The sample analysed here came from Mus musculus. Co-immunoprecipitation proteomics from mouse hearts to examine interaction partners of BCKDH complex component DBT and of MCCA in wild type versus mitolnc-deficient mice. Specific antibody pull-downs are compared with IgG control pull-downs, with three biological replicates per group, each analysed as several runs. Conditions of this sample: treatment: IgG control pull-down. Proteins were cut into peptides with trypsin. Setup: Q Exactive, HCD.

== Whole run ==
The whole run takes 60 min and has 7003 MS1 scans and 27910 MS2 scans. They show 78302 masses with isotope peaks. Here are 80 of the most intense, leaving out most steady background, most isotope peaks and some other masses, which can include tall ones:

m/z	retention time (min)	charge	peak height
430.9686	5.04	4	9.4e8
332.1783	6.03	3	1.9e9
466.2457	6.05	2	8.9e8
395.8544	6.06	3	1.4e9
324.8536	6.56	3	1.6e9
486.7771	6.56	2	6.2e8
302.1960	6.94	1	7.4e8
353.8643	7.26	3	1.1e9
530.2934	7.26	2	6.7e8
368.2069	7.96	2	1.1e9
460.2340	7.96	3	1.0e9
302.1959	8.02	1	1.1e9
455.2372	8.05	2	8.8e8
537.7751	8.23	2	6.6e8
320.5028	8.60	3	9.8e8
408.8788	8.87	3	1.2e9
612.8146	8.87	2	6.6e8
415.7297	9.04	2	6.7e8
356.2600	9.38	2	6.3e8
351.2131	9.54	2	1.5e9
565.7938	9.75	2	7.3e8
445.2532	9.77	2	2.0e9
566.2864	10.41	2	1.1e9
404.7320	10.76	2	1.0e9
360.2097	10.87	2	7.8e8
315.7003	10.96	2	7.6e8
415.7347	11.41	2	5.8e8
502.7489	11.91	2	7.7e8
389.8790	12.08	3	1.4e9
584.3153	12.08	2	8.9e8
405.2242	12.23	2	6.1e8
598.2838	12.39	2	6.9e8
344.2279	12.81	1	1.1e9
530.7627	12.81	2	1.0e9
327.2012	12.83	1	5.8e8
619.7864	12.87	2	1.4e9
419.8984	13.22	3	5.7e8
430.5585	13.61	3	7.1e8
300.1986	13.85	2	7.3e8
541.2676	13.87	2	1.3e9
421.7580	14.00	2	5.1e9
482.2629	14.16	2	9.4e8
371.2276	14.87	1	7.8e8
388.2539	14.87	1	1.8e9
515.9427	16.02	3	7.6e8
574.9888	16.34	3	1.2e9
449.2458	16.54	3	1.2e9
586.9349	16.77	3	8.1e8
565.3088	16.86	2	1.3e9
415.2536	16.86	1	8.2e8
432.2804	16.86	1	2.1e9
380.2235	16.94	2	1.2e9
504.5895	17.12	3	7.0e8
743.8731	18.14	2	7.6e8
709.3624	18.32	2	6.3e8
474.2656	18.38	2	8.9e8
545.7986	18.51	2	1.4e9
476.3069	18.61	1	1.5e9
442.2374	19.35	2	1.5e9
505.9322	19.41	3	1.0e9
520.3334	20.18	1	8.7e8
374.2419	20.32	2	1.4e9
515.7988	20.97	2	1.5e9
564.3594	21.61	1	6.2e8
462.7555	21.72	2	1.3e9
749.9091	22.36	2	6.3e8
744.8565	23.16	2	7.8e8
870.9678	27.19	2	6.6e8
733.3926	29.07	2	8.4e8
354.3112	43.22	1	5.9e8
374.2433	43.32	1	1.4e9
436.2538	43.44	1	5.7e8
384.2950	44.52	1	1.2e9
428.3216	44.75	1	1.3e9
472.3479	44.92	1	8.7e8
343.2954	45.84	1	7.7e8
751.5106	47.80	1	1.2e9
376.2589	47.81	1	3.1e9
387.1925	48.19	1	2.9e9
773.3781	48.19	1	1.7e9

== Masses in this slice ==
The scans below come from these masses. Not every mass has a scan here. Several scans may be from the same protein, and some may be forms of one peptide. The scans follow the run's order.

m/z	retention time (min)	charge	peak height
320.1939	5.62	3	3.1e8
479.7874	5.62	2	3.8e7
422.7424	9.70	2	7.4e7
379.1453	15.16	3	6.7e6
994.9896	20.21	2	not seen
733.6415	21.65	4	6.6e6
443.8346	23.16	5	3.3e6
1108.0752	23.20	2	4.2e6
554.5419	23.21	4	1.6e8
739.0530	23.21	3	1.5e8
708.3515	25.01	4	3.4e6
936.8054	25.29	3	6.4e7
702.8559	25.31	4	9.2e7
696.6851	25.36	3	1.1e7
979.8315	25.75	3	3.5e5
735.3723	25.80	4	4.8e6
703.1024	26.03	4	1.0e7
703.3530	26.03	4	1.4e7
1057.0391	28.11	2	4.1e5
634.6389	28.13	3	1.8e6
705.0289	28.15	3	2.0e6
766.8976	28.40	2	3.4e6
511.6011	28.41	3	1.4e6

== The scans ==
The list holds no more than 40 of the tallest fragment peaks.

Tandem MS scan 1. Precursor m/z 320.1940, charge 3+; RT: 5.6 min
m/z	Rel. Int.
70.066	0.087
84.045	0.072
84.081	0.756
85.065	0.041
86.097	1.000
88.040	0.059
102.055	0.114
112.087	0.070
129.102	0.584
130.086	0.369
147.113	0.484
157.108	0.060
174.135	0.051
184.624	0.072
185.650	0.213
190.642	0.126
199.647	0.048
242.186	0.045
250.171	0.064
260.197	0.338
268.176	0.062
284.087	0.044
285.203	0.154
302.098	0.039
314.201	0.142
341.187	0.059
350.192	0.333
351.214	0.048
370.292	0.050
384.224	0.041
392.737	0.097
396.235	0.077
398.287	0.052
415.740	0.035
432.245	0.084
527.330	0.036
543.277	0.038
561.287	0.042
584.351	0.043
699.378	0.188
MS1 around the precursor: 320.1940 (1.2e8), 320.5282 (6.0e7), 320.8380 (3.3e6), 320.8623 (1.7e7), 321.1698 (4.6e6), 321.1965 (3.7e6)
Annotated peaks: 84.045 immonium E-H2O; 84.081 immonium K-NH3; 86.097 immonium L/I; 88.040 immonium D; 102.055 immonium E; 112.087 immonium R-NH3; 129.102 y1-H2O; 130.086 y1-NH3; 147.113 y1; 190.642 b3-H2O++; 199.647 b3++; 242.186 y2-H2O; 260.197 y2; 268.176 b2-NH3; 284.087 internal-EGD-H2O; 285.203 b2; 302.098 internal-EGD; 341.187 b6-H2O++; 350.192 b6++; 370.292 a3; 398.287 b3; 432.245 y4; 527.330 b4; 543.277 y5-H2O; 561.287 y5; 584.351 b5; 699.378 b6
Best hit: RKLEGDLK
Estimated confidence: 99%
Not ruled out: nothing close
Protein: Myosin-6 (Myh6, Q02566) (or a close relative)

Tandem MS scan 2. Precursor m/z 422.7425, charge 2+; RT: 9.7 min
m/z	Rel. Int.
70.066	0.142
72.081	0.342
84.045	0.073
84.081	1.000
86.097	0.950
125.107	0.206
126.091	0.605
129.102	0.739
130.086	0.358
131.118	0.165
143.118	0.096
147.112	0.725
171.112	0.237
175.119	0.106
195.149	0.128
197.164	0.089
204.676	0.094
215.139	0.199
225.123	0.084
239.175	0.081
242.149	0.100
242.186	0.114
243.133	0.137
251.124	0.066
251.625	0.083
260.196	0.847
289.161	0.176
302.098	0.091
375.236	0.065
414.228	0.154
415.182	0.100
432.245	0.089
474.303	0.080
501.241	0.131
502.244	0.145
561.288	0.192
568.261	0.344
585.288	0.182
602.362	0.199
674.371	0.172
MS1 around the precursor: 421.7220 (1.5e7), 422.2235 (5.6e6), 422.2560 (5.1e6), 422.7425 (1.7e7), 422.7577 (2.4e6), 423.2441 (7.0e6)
Compared with scan 1, the neutral mass is about 114.09 Da lighter. Recurring here: scan 1's y1, y2, y4 and y5. Shifted by that mass: that scan's b2 to 171.112 (b1 here), b6 to 585.288 (b5 here).
Annotated peaks: 84.045 immonium E-H2O; 84.081 immonium K-NH3; 86.097 immonium L/I; 129.102 y1-H2O; 130.086 y1-NH3; 143.118 a1; 147.112 y1; 171.112 b1; 215.139 internal-LE-CO; 225.123 internal-LE-H2O; 242.186 y2-H2O; 243.133 internal-LE; 260.196 y2; 302.098 internal-EGD; 414.228 p-NH3++; 415.182 internal-LEGD; 432.245 y4; 561.288 y5; 568.261 b5-NH3; 585.288 b5; 674.371 y6
Best hit: [+42.0106]-KLEGDLK
Estimated confidence: 95%
Not ruled out: nothing close
Protein: Myosin-6 (Myh6, Q02566) (or a close relative)

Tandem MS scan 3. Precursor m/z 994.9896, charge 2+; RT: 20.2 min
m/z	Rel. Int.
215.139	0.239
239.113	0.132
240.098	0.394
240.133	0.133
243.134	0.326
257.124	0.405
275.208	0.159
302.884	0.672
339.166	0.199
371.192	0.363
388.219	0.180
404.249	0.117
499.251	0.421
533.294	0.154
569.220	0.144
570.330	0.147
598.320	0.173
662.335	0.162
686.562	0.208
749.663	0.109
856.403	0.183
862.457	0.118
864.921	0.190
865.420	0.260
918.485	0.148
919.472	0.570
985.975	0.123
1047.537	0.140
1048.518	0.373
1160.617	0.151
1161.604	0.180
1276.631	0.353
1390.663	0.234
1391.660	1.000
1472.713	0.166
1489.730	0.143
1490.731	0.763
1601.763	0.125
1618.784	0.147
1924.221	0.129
Annotated peaks: 215.139 a2; 243.134 b2; 257.124 internal-QQ; 275.208 y2; 371.192 b3; 404.249 y3; 499.251 b4; 533.294 y4; 598.320 b5; 662.335 y5; 862.457 y7; 864.921 y15-H2O++; 865.420 y15-NH3++; 919.472 y8; 985.975 p-H2O++; 1048.518 y9; 1161.604 y10; 1276.631 y11; 1391.660 y12; 1472.713 y13-H2O; 1490.731 y13; 1601.763 y14-NH3; 1618.784 y14
Best hit: LEQQVDDLEGSLEQ[+0.9840]EKK
Estimated confidence: 99%
Not ruled out: nothing close
Protein: Myosin-6 (Myh6, Q02566) (or a close relative)

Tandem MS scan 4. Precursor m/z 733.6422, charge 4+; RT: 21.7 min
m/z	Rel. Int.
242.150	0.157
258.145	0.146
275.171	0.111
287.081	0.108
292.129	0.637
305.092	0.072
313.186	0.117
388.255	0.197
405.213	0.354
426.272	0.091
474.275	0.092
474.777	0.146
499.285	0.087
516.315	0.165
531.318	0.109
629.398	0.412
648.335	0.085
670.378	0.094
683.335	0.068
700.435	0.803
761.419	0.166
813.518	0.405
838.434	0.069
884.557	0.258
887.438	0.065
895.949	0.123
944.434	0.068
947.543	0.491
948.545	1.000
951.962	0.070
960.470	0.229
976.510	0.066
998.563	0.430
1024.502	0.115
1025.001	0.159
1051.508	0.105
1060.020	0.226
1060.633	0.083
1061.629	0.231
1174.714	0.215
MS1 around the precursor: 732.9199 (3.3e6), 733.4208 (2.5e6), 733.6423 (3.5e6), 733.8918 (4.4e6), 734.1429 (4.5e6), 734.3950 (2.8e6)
Annotated peaks: 242.150 internal-LQ; 258.145 y2-NH3; 275.171 y2; 313.186 internal-QAL; 388.255 y3; 405.213 internal-KEF; 426.272 internal-LALQ; 499.285 y4-NH3; 516.315 y4; 629.398 y5; 648.335 b5; 683.335 b17+++; 700.435 y6; 761.419 b6; 813.518 y7; 838.434 b14++; 884.557 y8; 887.438 b15-NH3++; 895.949 b15++; 951.962 b16-NH3++; 960.470 b16++; 976.510 b8; 1024.502 b17++; 1025.001 b17++ isotope; 1051.508 b18-NH3++; 1060.020 b18++
Best hit: KKEFDISQQNSKIEDEQALALQLQK
Estimated confidence: 99%
Not ruled out: nothing close
Protein: Myosin-6 (Myh6, Q02566)

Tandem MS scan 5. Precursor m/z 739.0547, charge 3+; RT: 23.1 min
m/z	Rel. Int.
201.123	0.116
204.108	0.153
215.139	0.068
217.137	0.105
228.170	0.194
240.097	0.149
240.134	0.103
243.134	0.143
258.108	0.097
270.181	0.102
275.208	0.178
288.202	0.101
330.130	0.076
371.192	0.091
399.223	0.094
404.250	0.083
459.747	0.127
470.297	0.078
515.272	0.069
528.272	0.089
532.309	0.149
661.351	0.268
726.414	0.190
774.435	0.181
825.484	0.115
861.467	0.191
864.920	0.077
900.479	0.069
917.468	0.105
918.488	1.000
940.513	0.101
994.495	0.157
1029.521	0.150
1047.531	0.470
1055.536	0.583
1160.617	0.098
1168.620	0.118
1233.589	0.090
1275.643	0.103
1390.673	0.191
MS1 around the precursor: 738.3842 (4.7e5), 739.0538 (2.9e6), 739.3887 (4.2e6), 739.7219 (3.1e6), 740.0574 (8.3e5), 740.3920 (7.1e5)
Annotated peaks: 201.123 internal-SL; 215.139 internal-LE-CO; 228.170 b2; 240.097 internal-EQ-H2O; 243.134 internal-LE; 258.108 internal-EQ; 275.208 y2; 330.130 internal-VDD; 371.192 internal-LEQ; 404.250 y3; 459.747 y8++; 470.297 b4; 528.272 b9++; 532.309 y4; 661.351 y5; 726.414 b6; 774.435 y6; 825.484 b7; 861.467 y7; 864.920 y15-NH3++; 900.479 y8-H2O; 918.488 y8; 940.513 b8; 994.495 y17++; 1029.521 y9-H2O; 1047.531 y9; 1055.536 b9; 1160.617 y10; 1168.620 b10; 1275.643 y11; 1390.673 y12
Best hit: VKLEQQVDDLEGSLEQEKK
Estimated confidence: 99%
Not ruled out: nothing close
Protein: Myosin-6 (Myh6, Q02566) (or a close relative)

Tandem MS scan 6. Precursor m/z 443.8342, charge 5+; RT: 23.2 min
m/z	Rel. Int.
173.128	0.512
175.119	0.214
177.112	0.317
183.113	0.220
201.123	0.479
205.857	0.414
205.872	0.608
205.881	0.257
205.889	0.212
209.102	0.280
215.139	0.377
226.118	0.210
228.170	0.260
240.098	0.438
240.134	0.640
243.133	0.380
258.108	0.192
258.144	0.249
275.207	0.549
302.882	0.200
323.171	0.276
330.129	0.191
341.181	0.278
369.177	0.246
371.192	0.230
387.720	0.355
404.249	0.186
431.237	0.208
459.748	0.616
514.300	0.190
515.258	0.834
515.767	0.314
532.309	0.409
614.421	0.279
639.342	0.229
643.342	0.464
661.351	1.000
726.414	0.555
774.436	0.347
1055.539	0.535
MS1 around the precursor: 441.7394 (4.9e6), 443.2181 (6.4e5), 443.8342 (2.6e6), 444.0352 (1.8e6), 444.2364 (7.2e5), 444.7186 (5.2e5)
Same neutral mass as scan 5, at another charge and at about the same time. Recurring here: scan 5's b6, b9, y2, y3, y4, y5, y6 and y8++.
Annotated peaks: 173.128 internal-SL-CO; 183.113 internal-SL-H2O; 201.123 internal-SL; 215.139 internal-LE-CO; 228.170 b2; 240.098 internal-EQ-H2O; 243.133 internal-LE; 258.108 internal-EQ; 258.144 y4-NH3++; 275.207 y2; 330.129 internal-VDD; 371.192 internal-LEQ; 387.720 y6++; 404.249 y3; 431.237 y7++; 459.748 y8++; 514.300 y4-H2O; 515.258 y9-H2O++; 532.309 y4; 643.342 y5-H2O; 661.351 y5; 726.414 b6; 774.436 y6; 1055.539 b9
Best hit: VKLEQQVDDLEGSLEQEKK
Estimated confidence: 99%
Not ruled out: nothing close
Protein: Myosin-6 (Myh6, Q02566) (or a close relative)

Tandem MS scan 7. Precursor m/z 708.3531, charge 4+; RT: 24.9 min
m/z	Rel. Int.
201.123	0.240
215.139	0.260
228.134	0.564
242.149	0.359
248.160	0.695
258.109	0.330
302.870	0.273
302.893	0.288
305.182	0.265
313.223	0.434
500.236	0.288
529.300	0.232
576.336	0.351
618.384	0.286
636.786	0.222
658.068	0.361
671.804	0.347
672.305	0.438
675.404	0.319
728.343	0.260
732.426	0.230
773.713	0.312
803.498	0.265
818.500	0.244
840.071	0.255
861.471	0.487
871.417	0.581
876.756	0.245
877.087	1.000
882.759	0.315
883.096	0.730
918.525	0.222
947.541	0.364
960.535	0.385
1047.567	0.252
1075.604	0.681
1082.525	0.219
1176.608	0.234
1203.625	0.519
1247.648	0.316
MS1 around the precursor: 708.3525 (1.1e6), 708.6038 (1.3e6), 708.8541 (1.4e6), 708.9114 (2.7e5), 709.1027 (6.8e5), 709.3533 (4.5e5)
Annotated peaks: 248.160 y2; 500.236 b9++; 576.336 y5; 671.804 b12++; 672.305 b6; 675.404 y6; 728.343 b13++; 803.498 y7; 840.071 y22+++; 882.759 y23+++; 883.096 y23+++ isotope; 918.525 y8; 1047.567 y9; 1176.608 y10; 1247.648 y11
Best hit: ALQEAHQQALDDLQAEEDKVNTLTK + a sodium ion in place of a proton (+21.982 Da) (site open)
Estimated confidence: 90%
Not ruled out: nothing close
Protein: Myosin-6 (Myh6, Q02566) (or a close relative)

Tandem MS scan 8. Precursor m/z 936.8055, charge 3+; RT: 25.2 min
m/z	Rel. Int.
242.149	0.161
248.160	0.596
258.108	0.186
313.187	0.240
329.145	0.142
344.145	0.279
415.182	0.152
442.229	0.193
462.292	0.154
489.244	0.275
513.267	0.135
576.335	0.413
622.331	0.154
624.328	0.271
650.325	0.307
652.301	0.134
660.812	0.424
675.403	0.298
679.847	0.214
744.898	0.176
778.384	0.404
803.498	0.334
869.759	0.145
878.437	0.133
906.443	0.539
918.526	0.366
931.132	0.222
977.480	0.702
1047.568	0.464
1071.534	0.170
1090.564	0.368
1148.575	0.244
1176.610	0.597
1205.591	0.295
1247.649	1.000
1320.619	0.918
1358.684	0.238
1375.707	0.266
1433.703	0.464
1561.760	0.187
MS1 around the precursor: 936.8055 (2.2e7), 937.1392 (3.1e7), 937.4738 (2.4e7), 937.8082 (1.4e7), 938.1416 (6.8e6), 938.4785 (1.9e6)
Against scan 7, the neutral mass is about 21.99 Da lighter. Recurring here: that scan's y2, y5, y6, y7, y8, y9, y10 and y11. Shifted by that mass, divided by the ion's charge: that scan's b6 to 650.325, b9++ to 489.244, b12++ to 660.812.
Annotated peaks: 242.149 internal-LQ; 248.160 y2; 258.108 internal-QE; 313.187 b3; 329.145 internal-QEA; 344.145 internal-LDD; 415.182 internal-ALDD; 442.229 b4; 462.292 y4; 489.244 b9++; 513.267 b5; 576.335 y5; 622.331 a6; 624.328 y11++; 650.325 b6; 652.301 b12-NH3++; 660.812 b12++; 675.403 y6; 679.847 y12-NH3++; 744.898 y13++; 778.384 b7; 803.498 y7; 906.443 b8; 918.526 y8; 931.132 p-NH3+++; 977.480 b9; 1047.568 y9; 1071.534 y19-NH3++; 1090.564 b10; 1148.575 y20++; 1176.610 y10; 1205.591 b11; 1247.649 y11; 1320.619 b12; 1358.684 y12-NH3; 1375.707 y12; 1433.703 b13; 1561.760 b14
Best hit: ALQEAHQQALDDLQAEEDKVNTLTK
Estimated confidence: 99%
Not ruled out: nothing close
Protein: Myosin-6 (Myh6, Q02566) (or a close relative)

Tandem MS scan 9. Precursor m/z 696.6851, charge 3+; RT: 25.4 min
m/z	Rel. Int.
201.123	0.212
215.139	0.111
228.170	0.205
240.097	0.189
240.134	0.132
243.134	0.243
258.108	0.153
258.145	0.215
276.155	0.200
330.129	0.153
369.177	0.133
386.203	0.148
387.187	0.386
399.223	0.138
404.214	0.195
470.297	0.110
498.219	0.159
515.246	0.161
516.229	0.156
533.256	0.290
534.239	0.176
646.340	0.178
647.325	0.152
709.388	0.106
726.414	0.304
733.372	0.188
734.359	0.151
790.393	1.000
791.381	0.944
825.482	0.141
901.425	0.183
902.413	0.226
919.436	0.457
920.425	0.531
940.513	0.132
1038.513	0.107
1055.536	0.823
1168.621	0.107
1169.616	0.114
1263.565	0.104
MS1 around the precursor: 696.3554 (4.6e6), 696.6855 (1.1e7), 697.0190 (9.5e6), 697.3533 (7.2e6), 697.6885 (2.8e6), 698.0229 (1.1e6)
Annotated peaks: 201.123 internal-SL; 215.139 internal-LE-CO; 228.170 b2; 240.097 internal-EQ-H2O; 243.134 internal-LE; 258.108 internal-EQ; 258.145 y2-H2O; 276.155 y2; 330.129 internal-VDD; 386.203 y3-H2O; 387.187 y3-NH3; 404.214 y3; 470.297 b4; 515.246 y4-H2O; 516.229 y4-NH3; 533.256 y4; 646.340 y5; 709.388 b6-NH3; 726.414 b6; 733.372 y6; 790.393 y7; 825.482 b7; 901.425 y8-H2O; 902.413 y8-NH3; 919.436 y8; 940.513 b8; 1038.513 b9-NH3; 1055.536 b9; 1168.621 b10; 1169.616 b10 isotope
Best hit: VKLEQQVDDLEGSLEQEK with an M+1 precursor
Estimated confidence: 70%
Not ruled out: nothing close
Protein: Myosin-6 (Myh6, Q02566) (or a close relative), if the peptide is right

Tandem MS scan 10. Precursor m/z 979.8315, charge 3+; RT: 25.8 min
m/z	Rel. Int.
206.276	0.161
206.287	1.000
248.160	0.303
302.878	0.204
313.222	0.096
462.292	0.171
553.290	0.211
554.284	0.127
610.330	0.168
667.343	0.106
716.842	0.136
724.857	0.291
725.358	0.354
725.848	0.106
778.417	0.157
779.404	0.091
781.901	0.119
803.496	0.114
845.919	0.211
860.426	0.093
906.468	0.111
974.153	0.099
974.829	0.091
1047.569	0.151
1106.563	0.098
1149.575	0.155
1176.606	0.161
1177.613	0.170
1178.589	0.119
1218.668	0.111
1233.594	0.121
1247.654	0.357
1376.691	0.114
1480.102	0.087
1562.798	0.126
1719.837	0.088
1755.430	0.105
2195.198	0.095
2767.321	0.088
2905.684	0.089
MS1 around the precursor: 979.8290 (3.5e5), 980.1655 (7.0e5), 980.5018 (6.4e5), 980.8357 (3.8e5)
Relative to scan 8, this peptide measures about 129.08 Da heavier. Shared peaks include scan 8's y2, y4, y7, y9, y10 and y11.
Annotated peaks: 248.160 y2; 313.222 b3; 462.292 y4; 553.290 b10++; 667.343 b12++; 724.857 b13++; 725.358 b13++ isotope; 778.417 b7; 803.496 y7; 845.919 b15++; 860.426 y15++; 906.468 b8; 974.153 p-NH3+++; 1047.569 y9; 1176.606 y10; 1177.613 y10 isotope; 1218.668 b11; 1247.654 y11; 1376.691 y12; 1719.837 y15
Best hit: KALQEAHQQALDDLQ[+0.9840]AEEDKVNTLTK
Estimated confidence: 95%
Not ruled out: nothing close
Protein: Myosin-6 (Myh6, Q02566) (or a close relative)

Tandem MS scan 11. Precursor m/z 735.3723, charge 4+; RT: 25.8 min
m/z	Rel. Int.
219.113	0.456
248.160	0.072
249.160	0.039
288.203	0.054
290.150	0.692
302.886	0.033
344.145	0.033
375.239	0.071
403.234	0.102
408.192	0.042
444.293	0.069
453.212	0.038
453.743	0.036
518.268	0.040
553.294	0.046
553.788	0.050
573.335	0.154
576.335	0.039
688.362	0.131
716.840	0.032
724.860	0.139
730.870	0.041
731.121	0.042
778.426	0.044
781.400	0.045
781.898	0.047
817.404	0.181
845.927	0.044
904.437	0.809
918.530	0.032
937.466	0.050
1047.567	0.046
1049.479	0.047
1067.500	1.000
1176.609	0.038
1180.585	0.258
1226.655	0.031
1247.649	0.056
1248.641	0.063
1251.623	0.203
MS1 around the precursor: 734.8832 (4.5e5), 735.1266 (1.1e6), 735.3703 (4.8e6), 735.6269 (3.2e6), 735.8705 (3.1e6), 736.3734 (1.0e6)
Annotated peaks: 248.160 y2; 518.268 b9++; 553.294 b5-NH3; 553.788 b10++; 576.335 y5; 688.362 y12++; 716.840 b13-NH3++; 730.870 p-NH3++++; 731.121 p-NH3++++ isotope; 778.426 b7; 781.898 b14++; 845.927 b15++; 918.530 y8; 937.466 b17-NH3++; 1047.567 y9; 1176.609 y10; 1247.649 y11; 1248.641 y11 isotope
Best hit: KALQEAHQ[+0.9840]QALDDLQAEEDKVNTLTK with an M+1 precursor
Estimated confidence: 50%
Not ruled out: KALQEAHQQALDDLQ[+0.9840]AEEDKVNTLTK with an M+1 precursor (confidence 30%); KALQEAHQQ[+0.9840]ALDDLQ[+0.9840]AEEDKVNTLTK (confidence 5%)
Protein: Myosin-6 (Myh6, Q02566) (or a close relative)

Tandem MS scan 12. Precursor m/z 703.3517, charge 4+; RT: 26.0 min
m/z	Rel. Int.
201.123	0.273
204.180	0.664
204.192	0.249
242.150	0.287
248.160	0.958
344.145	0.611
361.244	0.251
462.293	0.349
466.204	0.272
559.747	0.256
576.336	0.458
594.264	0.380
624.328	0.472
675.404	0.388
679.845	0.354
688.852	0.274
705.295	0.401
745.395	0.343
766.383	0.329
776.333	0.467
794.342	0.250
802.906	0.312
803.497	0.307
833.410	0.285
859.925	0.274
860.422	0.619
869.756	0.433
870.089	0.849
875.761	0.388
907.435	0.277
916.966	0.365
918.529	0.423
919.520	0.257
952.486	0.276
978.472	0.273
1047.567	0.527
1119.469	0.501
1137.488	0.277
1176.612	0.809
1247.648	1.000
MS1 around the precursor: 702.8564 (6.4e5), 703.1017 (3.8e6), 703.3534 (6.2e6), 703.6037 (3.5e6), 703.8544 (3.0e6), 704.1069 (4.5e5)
Annotated peaks: 242.150 internal-LQ; 248.160 y2; 344.145 internal-LDD; 361.244 y3; 462.293 y4; 466.204 internal-QEAH; 576.336 y5; 624.328 y11++; 675.404 y6; 679.845 y12-H2O++; 688.852 y12++; 745.395 y13++; 802.906 y14++; 803.497 y7; 833.410 y22+++; 860.422 y15++; 907.435 b8; 916.966 y16++; 918.529 y8; 952.486 y17++; 978.472 b9; 1047.567 y9; 1176.612 y10; 1247.648 y11
Best hit: ALQEAHQ[+0.9840]QALDDLQ[+0.9840]AEEDKVNTLTK
Estimated confidence: 30%
Not ruled out: ALQEAHQQ[+0.9840]ALDDLQ[+0.9840]AEEDKVNTLTK (confidence 25%); ALQ[+0.9840]EAHQQALDDLQ[+0.9840]AEEDKVNTLTK (confidence 20%); ALQEAHQQALDDLQ[+0.9840]AEEDKVNTLTK with an M+1 precursor (confidence 20%)
Protein: Myosin-6 (Myh6, Q02566) (or a close relative)

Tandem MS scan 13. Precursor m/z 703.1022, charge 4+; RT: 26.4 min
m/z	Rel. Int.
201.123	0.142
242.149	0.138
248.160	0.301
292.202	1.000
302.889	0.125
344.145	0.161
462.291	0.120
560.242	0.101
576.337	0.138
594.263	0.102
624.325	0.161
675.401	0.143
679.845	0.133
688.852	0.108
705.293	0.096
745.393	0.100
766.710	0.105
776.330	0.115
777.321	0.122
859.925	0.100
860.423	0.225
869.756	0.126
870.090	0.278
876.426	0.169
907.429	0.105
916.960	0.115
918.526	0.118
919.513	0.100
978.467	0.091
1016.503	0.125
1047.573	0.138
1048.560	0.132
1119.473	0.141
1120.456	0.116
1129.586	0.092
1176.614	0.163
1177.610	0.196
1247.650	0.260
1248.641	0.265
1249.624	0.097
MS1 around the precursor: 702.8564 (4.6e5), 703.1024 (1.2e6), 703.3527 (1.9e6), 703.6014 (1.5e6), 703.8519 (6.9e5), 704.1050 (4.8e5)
Annotated peaks: 248.160 y2; 344.145 internal-LDD; 462.291 y4; 576.337 y5; 624.325 y11++; 675.401 y6; 679.845 y12-H2O++; 688.852 y12++; 745.393 y13++; 860.423 y15++; 916.960 y16++; 918.526 y8; 1016.503 y18++; 1047.573 y9; 1176.614 y10; 1177.610 y10 isotope; 1247.650 y11
Best hit: ALQEAHQQALDDLQ[+0.9840]AEEDKVNTLTK
Estimated confidence: 45%
Not ruled out: ALQEAHQQ[+0.9840]ALDDLQAEEDKVNTLTK (confidence 30%); ALQEAHQ[+0.9840]QALDDLQAEEDKVNTLTK (confidence 10%); ALQ[+0.9840]EAHQQALDDLQAEEDKVNTLTK (confidence 10%)
Localization is not certain.
Protein: Myosin-6 (Myh6, Q02566) (or a close relative)

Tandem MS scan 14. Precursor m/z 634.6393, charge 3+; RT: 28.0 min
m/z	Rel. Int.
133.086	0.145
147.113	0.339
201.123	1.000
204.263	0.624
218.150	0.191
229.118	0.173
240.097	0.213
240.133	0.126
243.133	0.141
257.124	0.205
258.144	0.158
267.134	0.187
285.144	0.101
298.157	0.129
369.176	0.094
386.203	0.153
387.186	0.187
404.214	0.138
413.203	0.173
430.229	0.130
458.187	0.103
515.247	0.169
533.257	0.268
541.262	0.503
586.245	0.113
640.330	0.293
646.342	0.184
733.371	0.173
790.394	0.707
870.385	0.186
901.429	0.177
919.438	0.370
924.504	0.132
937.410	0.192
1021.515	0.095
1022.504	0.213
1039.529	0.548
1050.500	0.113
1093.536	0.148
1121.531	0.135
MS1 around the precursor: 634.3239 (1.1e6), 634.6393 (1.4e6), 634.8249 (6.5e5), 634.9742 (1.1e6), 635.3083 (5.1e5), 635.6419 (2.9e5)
Annotated peaks: 147.113 y1; 201.123 internal-SL; 229.118 internal-DL; 243.133 internal-LE; 257.124 internal-QQ; 258.144 y2-H2O; 267.134 y4++; 285.144 b2; 386.203 y3-H2O; 387.186 y3-NH3; 404.214 y3; 413.203 b3; 458.187 internal-QVDD; 515.247 y4-H2O; 533.257 y4; 541.262 b4; 640.330 b5; 646.342 y5; 733.371 y6; 790.394 y7; 870.385 b7; 901.429 y8-H2O; 919.438 y8
Best hit: [+42.0106]-LEQQVDDLEGSLEQEK
Estimated confidence: 90%
Not ruled out: nothing close
Protein: Myosin-6 (Myh6, Q02566) (or a close relative)

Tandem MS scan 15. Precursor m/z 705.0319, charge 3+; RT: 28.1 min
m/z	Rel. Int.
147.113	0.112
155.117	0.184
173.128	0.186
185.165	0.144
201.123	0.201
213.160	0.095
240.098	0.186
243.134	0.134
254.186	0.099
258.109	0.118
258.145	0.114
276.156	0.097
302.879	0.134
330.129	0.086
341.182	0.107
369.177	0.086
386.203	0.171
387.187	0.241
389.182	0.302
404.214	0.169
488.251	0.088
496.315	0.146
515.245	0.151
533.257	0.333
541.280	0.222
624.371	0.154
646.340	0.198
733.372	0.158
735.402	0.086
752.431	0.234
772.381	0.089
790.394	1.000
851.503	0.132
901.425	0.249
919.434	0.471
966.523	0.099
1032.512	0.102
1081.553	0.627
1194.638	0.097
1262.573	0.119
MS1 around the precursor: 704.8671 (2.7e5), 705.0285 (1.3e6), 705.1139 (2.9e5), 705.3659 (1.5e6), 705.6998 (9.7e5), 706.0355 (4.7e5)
Relative to scan 14, the neutral mass is about 211.18 Da heavier. Shared peaks include that scan's y1, y3, y4, y5, y6, y7 and y8. Shifted by that mass: that scan's b2 to 496.315 (b4 here), b3 to 624.371 (b5 here), b4 to 752.431 (b6 here), b5 to 851.503 (b7 here), b7 to 1081.553 (b9 here).
Annotated peaks: 147.113 y1; 173.128 internal-SL-CO; 201.123 internal-SL; 240.098 internal-EQ-H2O; 243.134 internal-LE; 254.186 b2; 258.109 internal-EQ; 258.145 y2-H2O; 276.156 y2; 330.129 internal-VDD; 386.203 y3-H2O; 387.187 y3-NH3; 404.214 y3; 496.315 b4; 515.245 y4-H2O; 533.257 y4; 541.280 b9++; 624.371 b5; 646.340 y5; 733.372 y6; 735.402 b6-NH3; 752.431 b6; 772.381 y7-H2O; 790.394 y7; 851.503 b7; 901.425 y8-H2O; 919.434 y8; 966.523 b8; 1032.512 y9; 1081.553 b9; 1194.638 b10; 1262.573 y11
Best hit: [+26.0157]-VKLEQQVDDLEGSLEQEK
Estimated confidence: 90%
Not ruled out: nothing close
Protein: Myosin-6 (Myh6, Q02566) (or a close relative)

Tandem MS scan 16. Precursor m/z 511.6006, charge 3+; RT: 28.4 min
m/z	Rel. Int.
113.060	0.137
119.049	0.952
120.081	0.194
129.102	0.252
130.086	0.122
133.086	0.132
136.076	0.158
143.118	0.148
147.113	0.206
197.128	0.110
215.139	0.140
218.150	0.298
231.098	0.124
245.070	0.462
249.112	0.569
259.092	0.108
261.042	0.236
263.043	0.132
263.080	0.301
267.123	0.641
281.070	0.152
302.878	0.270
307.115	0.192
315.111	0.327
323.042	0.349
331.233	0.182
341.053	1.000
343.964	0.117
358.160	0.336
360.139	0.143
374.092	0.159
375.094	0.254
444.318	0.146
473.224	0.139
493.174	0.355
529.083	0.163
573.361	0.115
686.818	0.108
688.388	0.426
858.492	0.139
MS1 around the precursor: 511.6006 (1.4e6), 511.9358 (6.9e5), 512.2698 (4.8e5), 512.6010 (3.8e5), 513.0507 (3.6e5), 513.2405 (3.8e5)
Annotated peaks: 129.102 y1-H2O; 130.086 y1-NH3; 147.113 y1; 197.128 b2-H2O; 215.139 b2; 218.150 y2; 331.233 y3; 444.318 y4; 473.224 b4; 573.361 y5; 688.388 y6; 858.492 y8
Best hit: LTEEMAGLDEIIAK
Estimated confidence: 99%
Not ruled out: nothing close
Protein: Myosin-6 (Myh6, Q02566)

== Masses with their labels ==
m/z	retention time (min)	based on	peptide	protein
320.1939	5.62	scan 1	RKLEGDLK	Myh6 (or a close relative)
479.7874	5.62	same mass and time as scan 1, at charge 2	RKLEGDLK	Myh6 (or a close relative)
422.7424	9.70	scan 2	[+42.0106]-KLEGDLK	Myh6 (or a close relative)
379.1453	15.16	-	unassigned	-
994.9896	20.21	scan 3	LEQQVDDLEGSLEQ[+0.9840]EKK	Myh6 (or a close relative)
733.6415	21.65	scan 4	KKEFDISQQNSKIEDEQALALQLQK	Myh6
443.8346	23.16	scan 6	VKLEQQVDDLEGSLEQEKK	Myh6 (or a close relative)
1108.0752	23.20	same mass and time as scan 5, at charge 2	VKLEQQVDDLEGSLEQEKK	Myh6 (or a close relative)
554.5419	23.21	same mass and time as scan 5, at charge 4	VKLEQQVDDLEGSLEQEKK	Myh6 (or a close relative)
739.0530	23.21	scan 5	VKLEQQVDDLEGSLEQEKK	Myh6 (or a close relative)
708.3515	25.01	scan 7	ALQEAHQQALDDLQAEEDKVNTLTK + a sodium ion in place of a proton (+21.982 Da) (site open)	Myh6 (or a close relative)
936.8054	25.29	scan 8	ALQEAHQQALDDLQAEEDKVNTLTK	Myh6 (or a close relative)
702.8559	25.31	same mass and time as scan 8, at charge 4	ALQEAHQQALDDLQAEEDKVNTLTK	Myh6 (or a close relative)
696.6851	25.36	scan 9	VKLEQQVDDLEGSLEQEK with an M+1 precursor (uncertain)	Myh6 (or a close relative), if the peptide is right
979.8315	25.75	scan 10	KALQEAHQQALDDLQ[+0.9840]AEEDKVNTLTK	Myh6 (or a close relative)
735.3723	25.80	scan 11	KALQEAHQ[+0.9840]QALDDLQAEEDKVNTLTK with an M+1 precursor (modification uncertain)	Myh6 (or a close relative)
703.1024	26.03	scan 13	ALQEAHQQALDDLQ[+0.9840]AEEDKVNTLTK (site uncertain)	Myh6 (or a close relative)
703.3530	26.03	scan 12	ALQEAHQ[+0.9840]QALDDLQ[+0.9840]AEEDKVNTLTK (modification uncertain)	Myh6 (or a close relative)
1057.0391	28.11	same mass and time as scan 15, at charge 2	[+26.0157]-VKLEQQVDDLEGSLEQEK	Myh6 (or a close relative)
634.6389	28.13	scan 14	[+42.0106]-LEQQVDDLEGSLEQEK	Myh6 (or a close relative)
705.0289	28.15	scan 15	[+26.0157]-VKLEQQVDDLEGSLEQEK	Myh6 (or a close relative)
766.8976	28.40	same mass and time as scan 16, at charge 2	LTEEMAGLDEIIAK	Myh6
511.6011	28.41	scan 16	LTEEMAGLDEIIAK	Myh6

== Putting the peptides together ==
- Scans 1, 2, 3, 4, 5, 6, 7, 8, 10, 11, 12, 13, 14, 15 and 16: 10 peptides of Myosin-6 (Myh6, Q02566). These scans cover residues 980-993, 999-1024, 1027-1045, 1055-1062 and 1084-1108 of its 1938 residues. 8 of the peptides could also come from a close relative. Scan 9 may belong here too.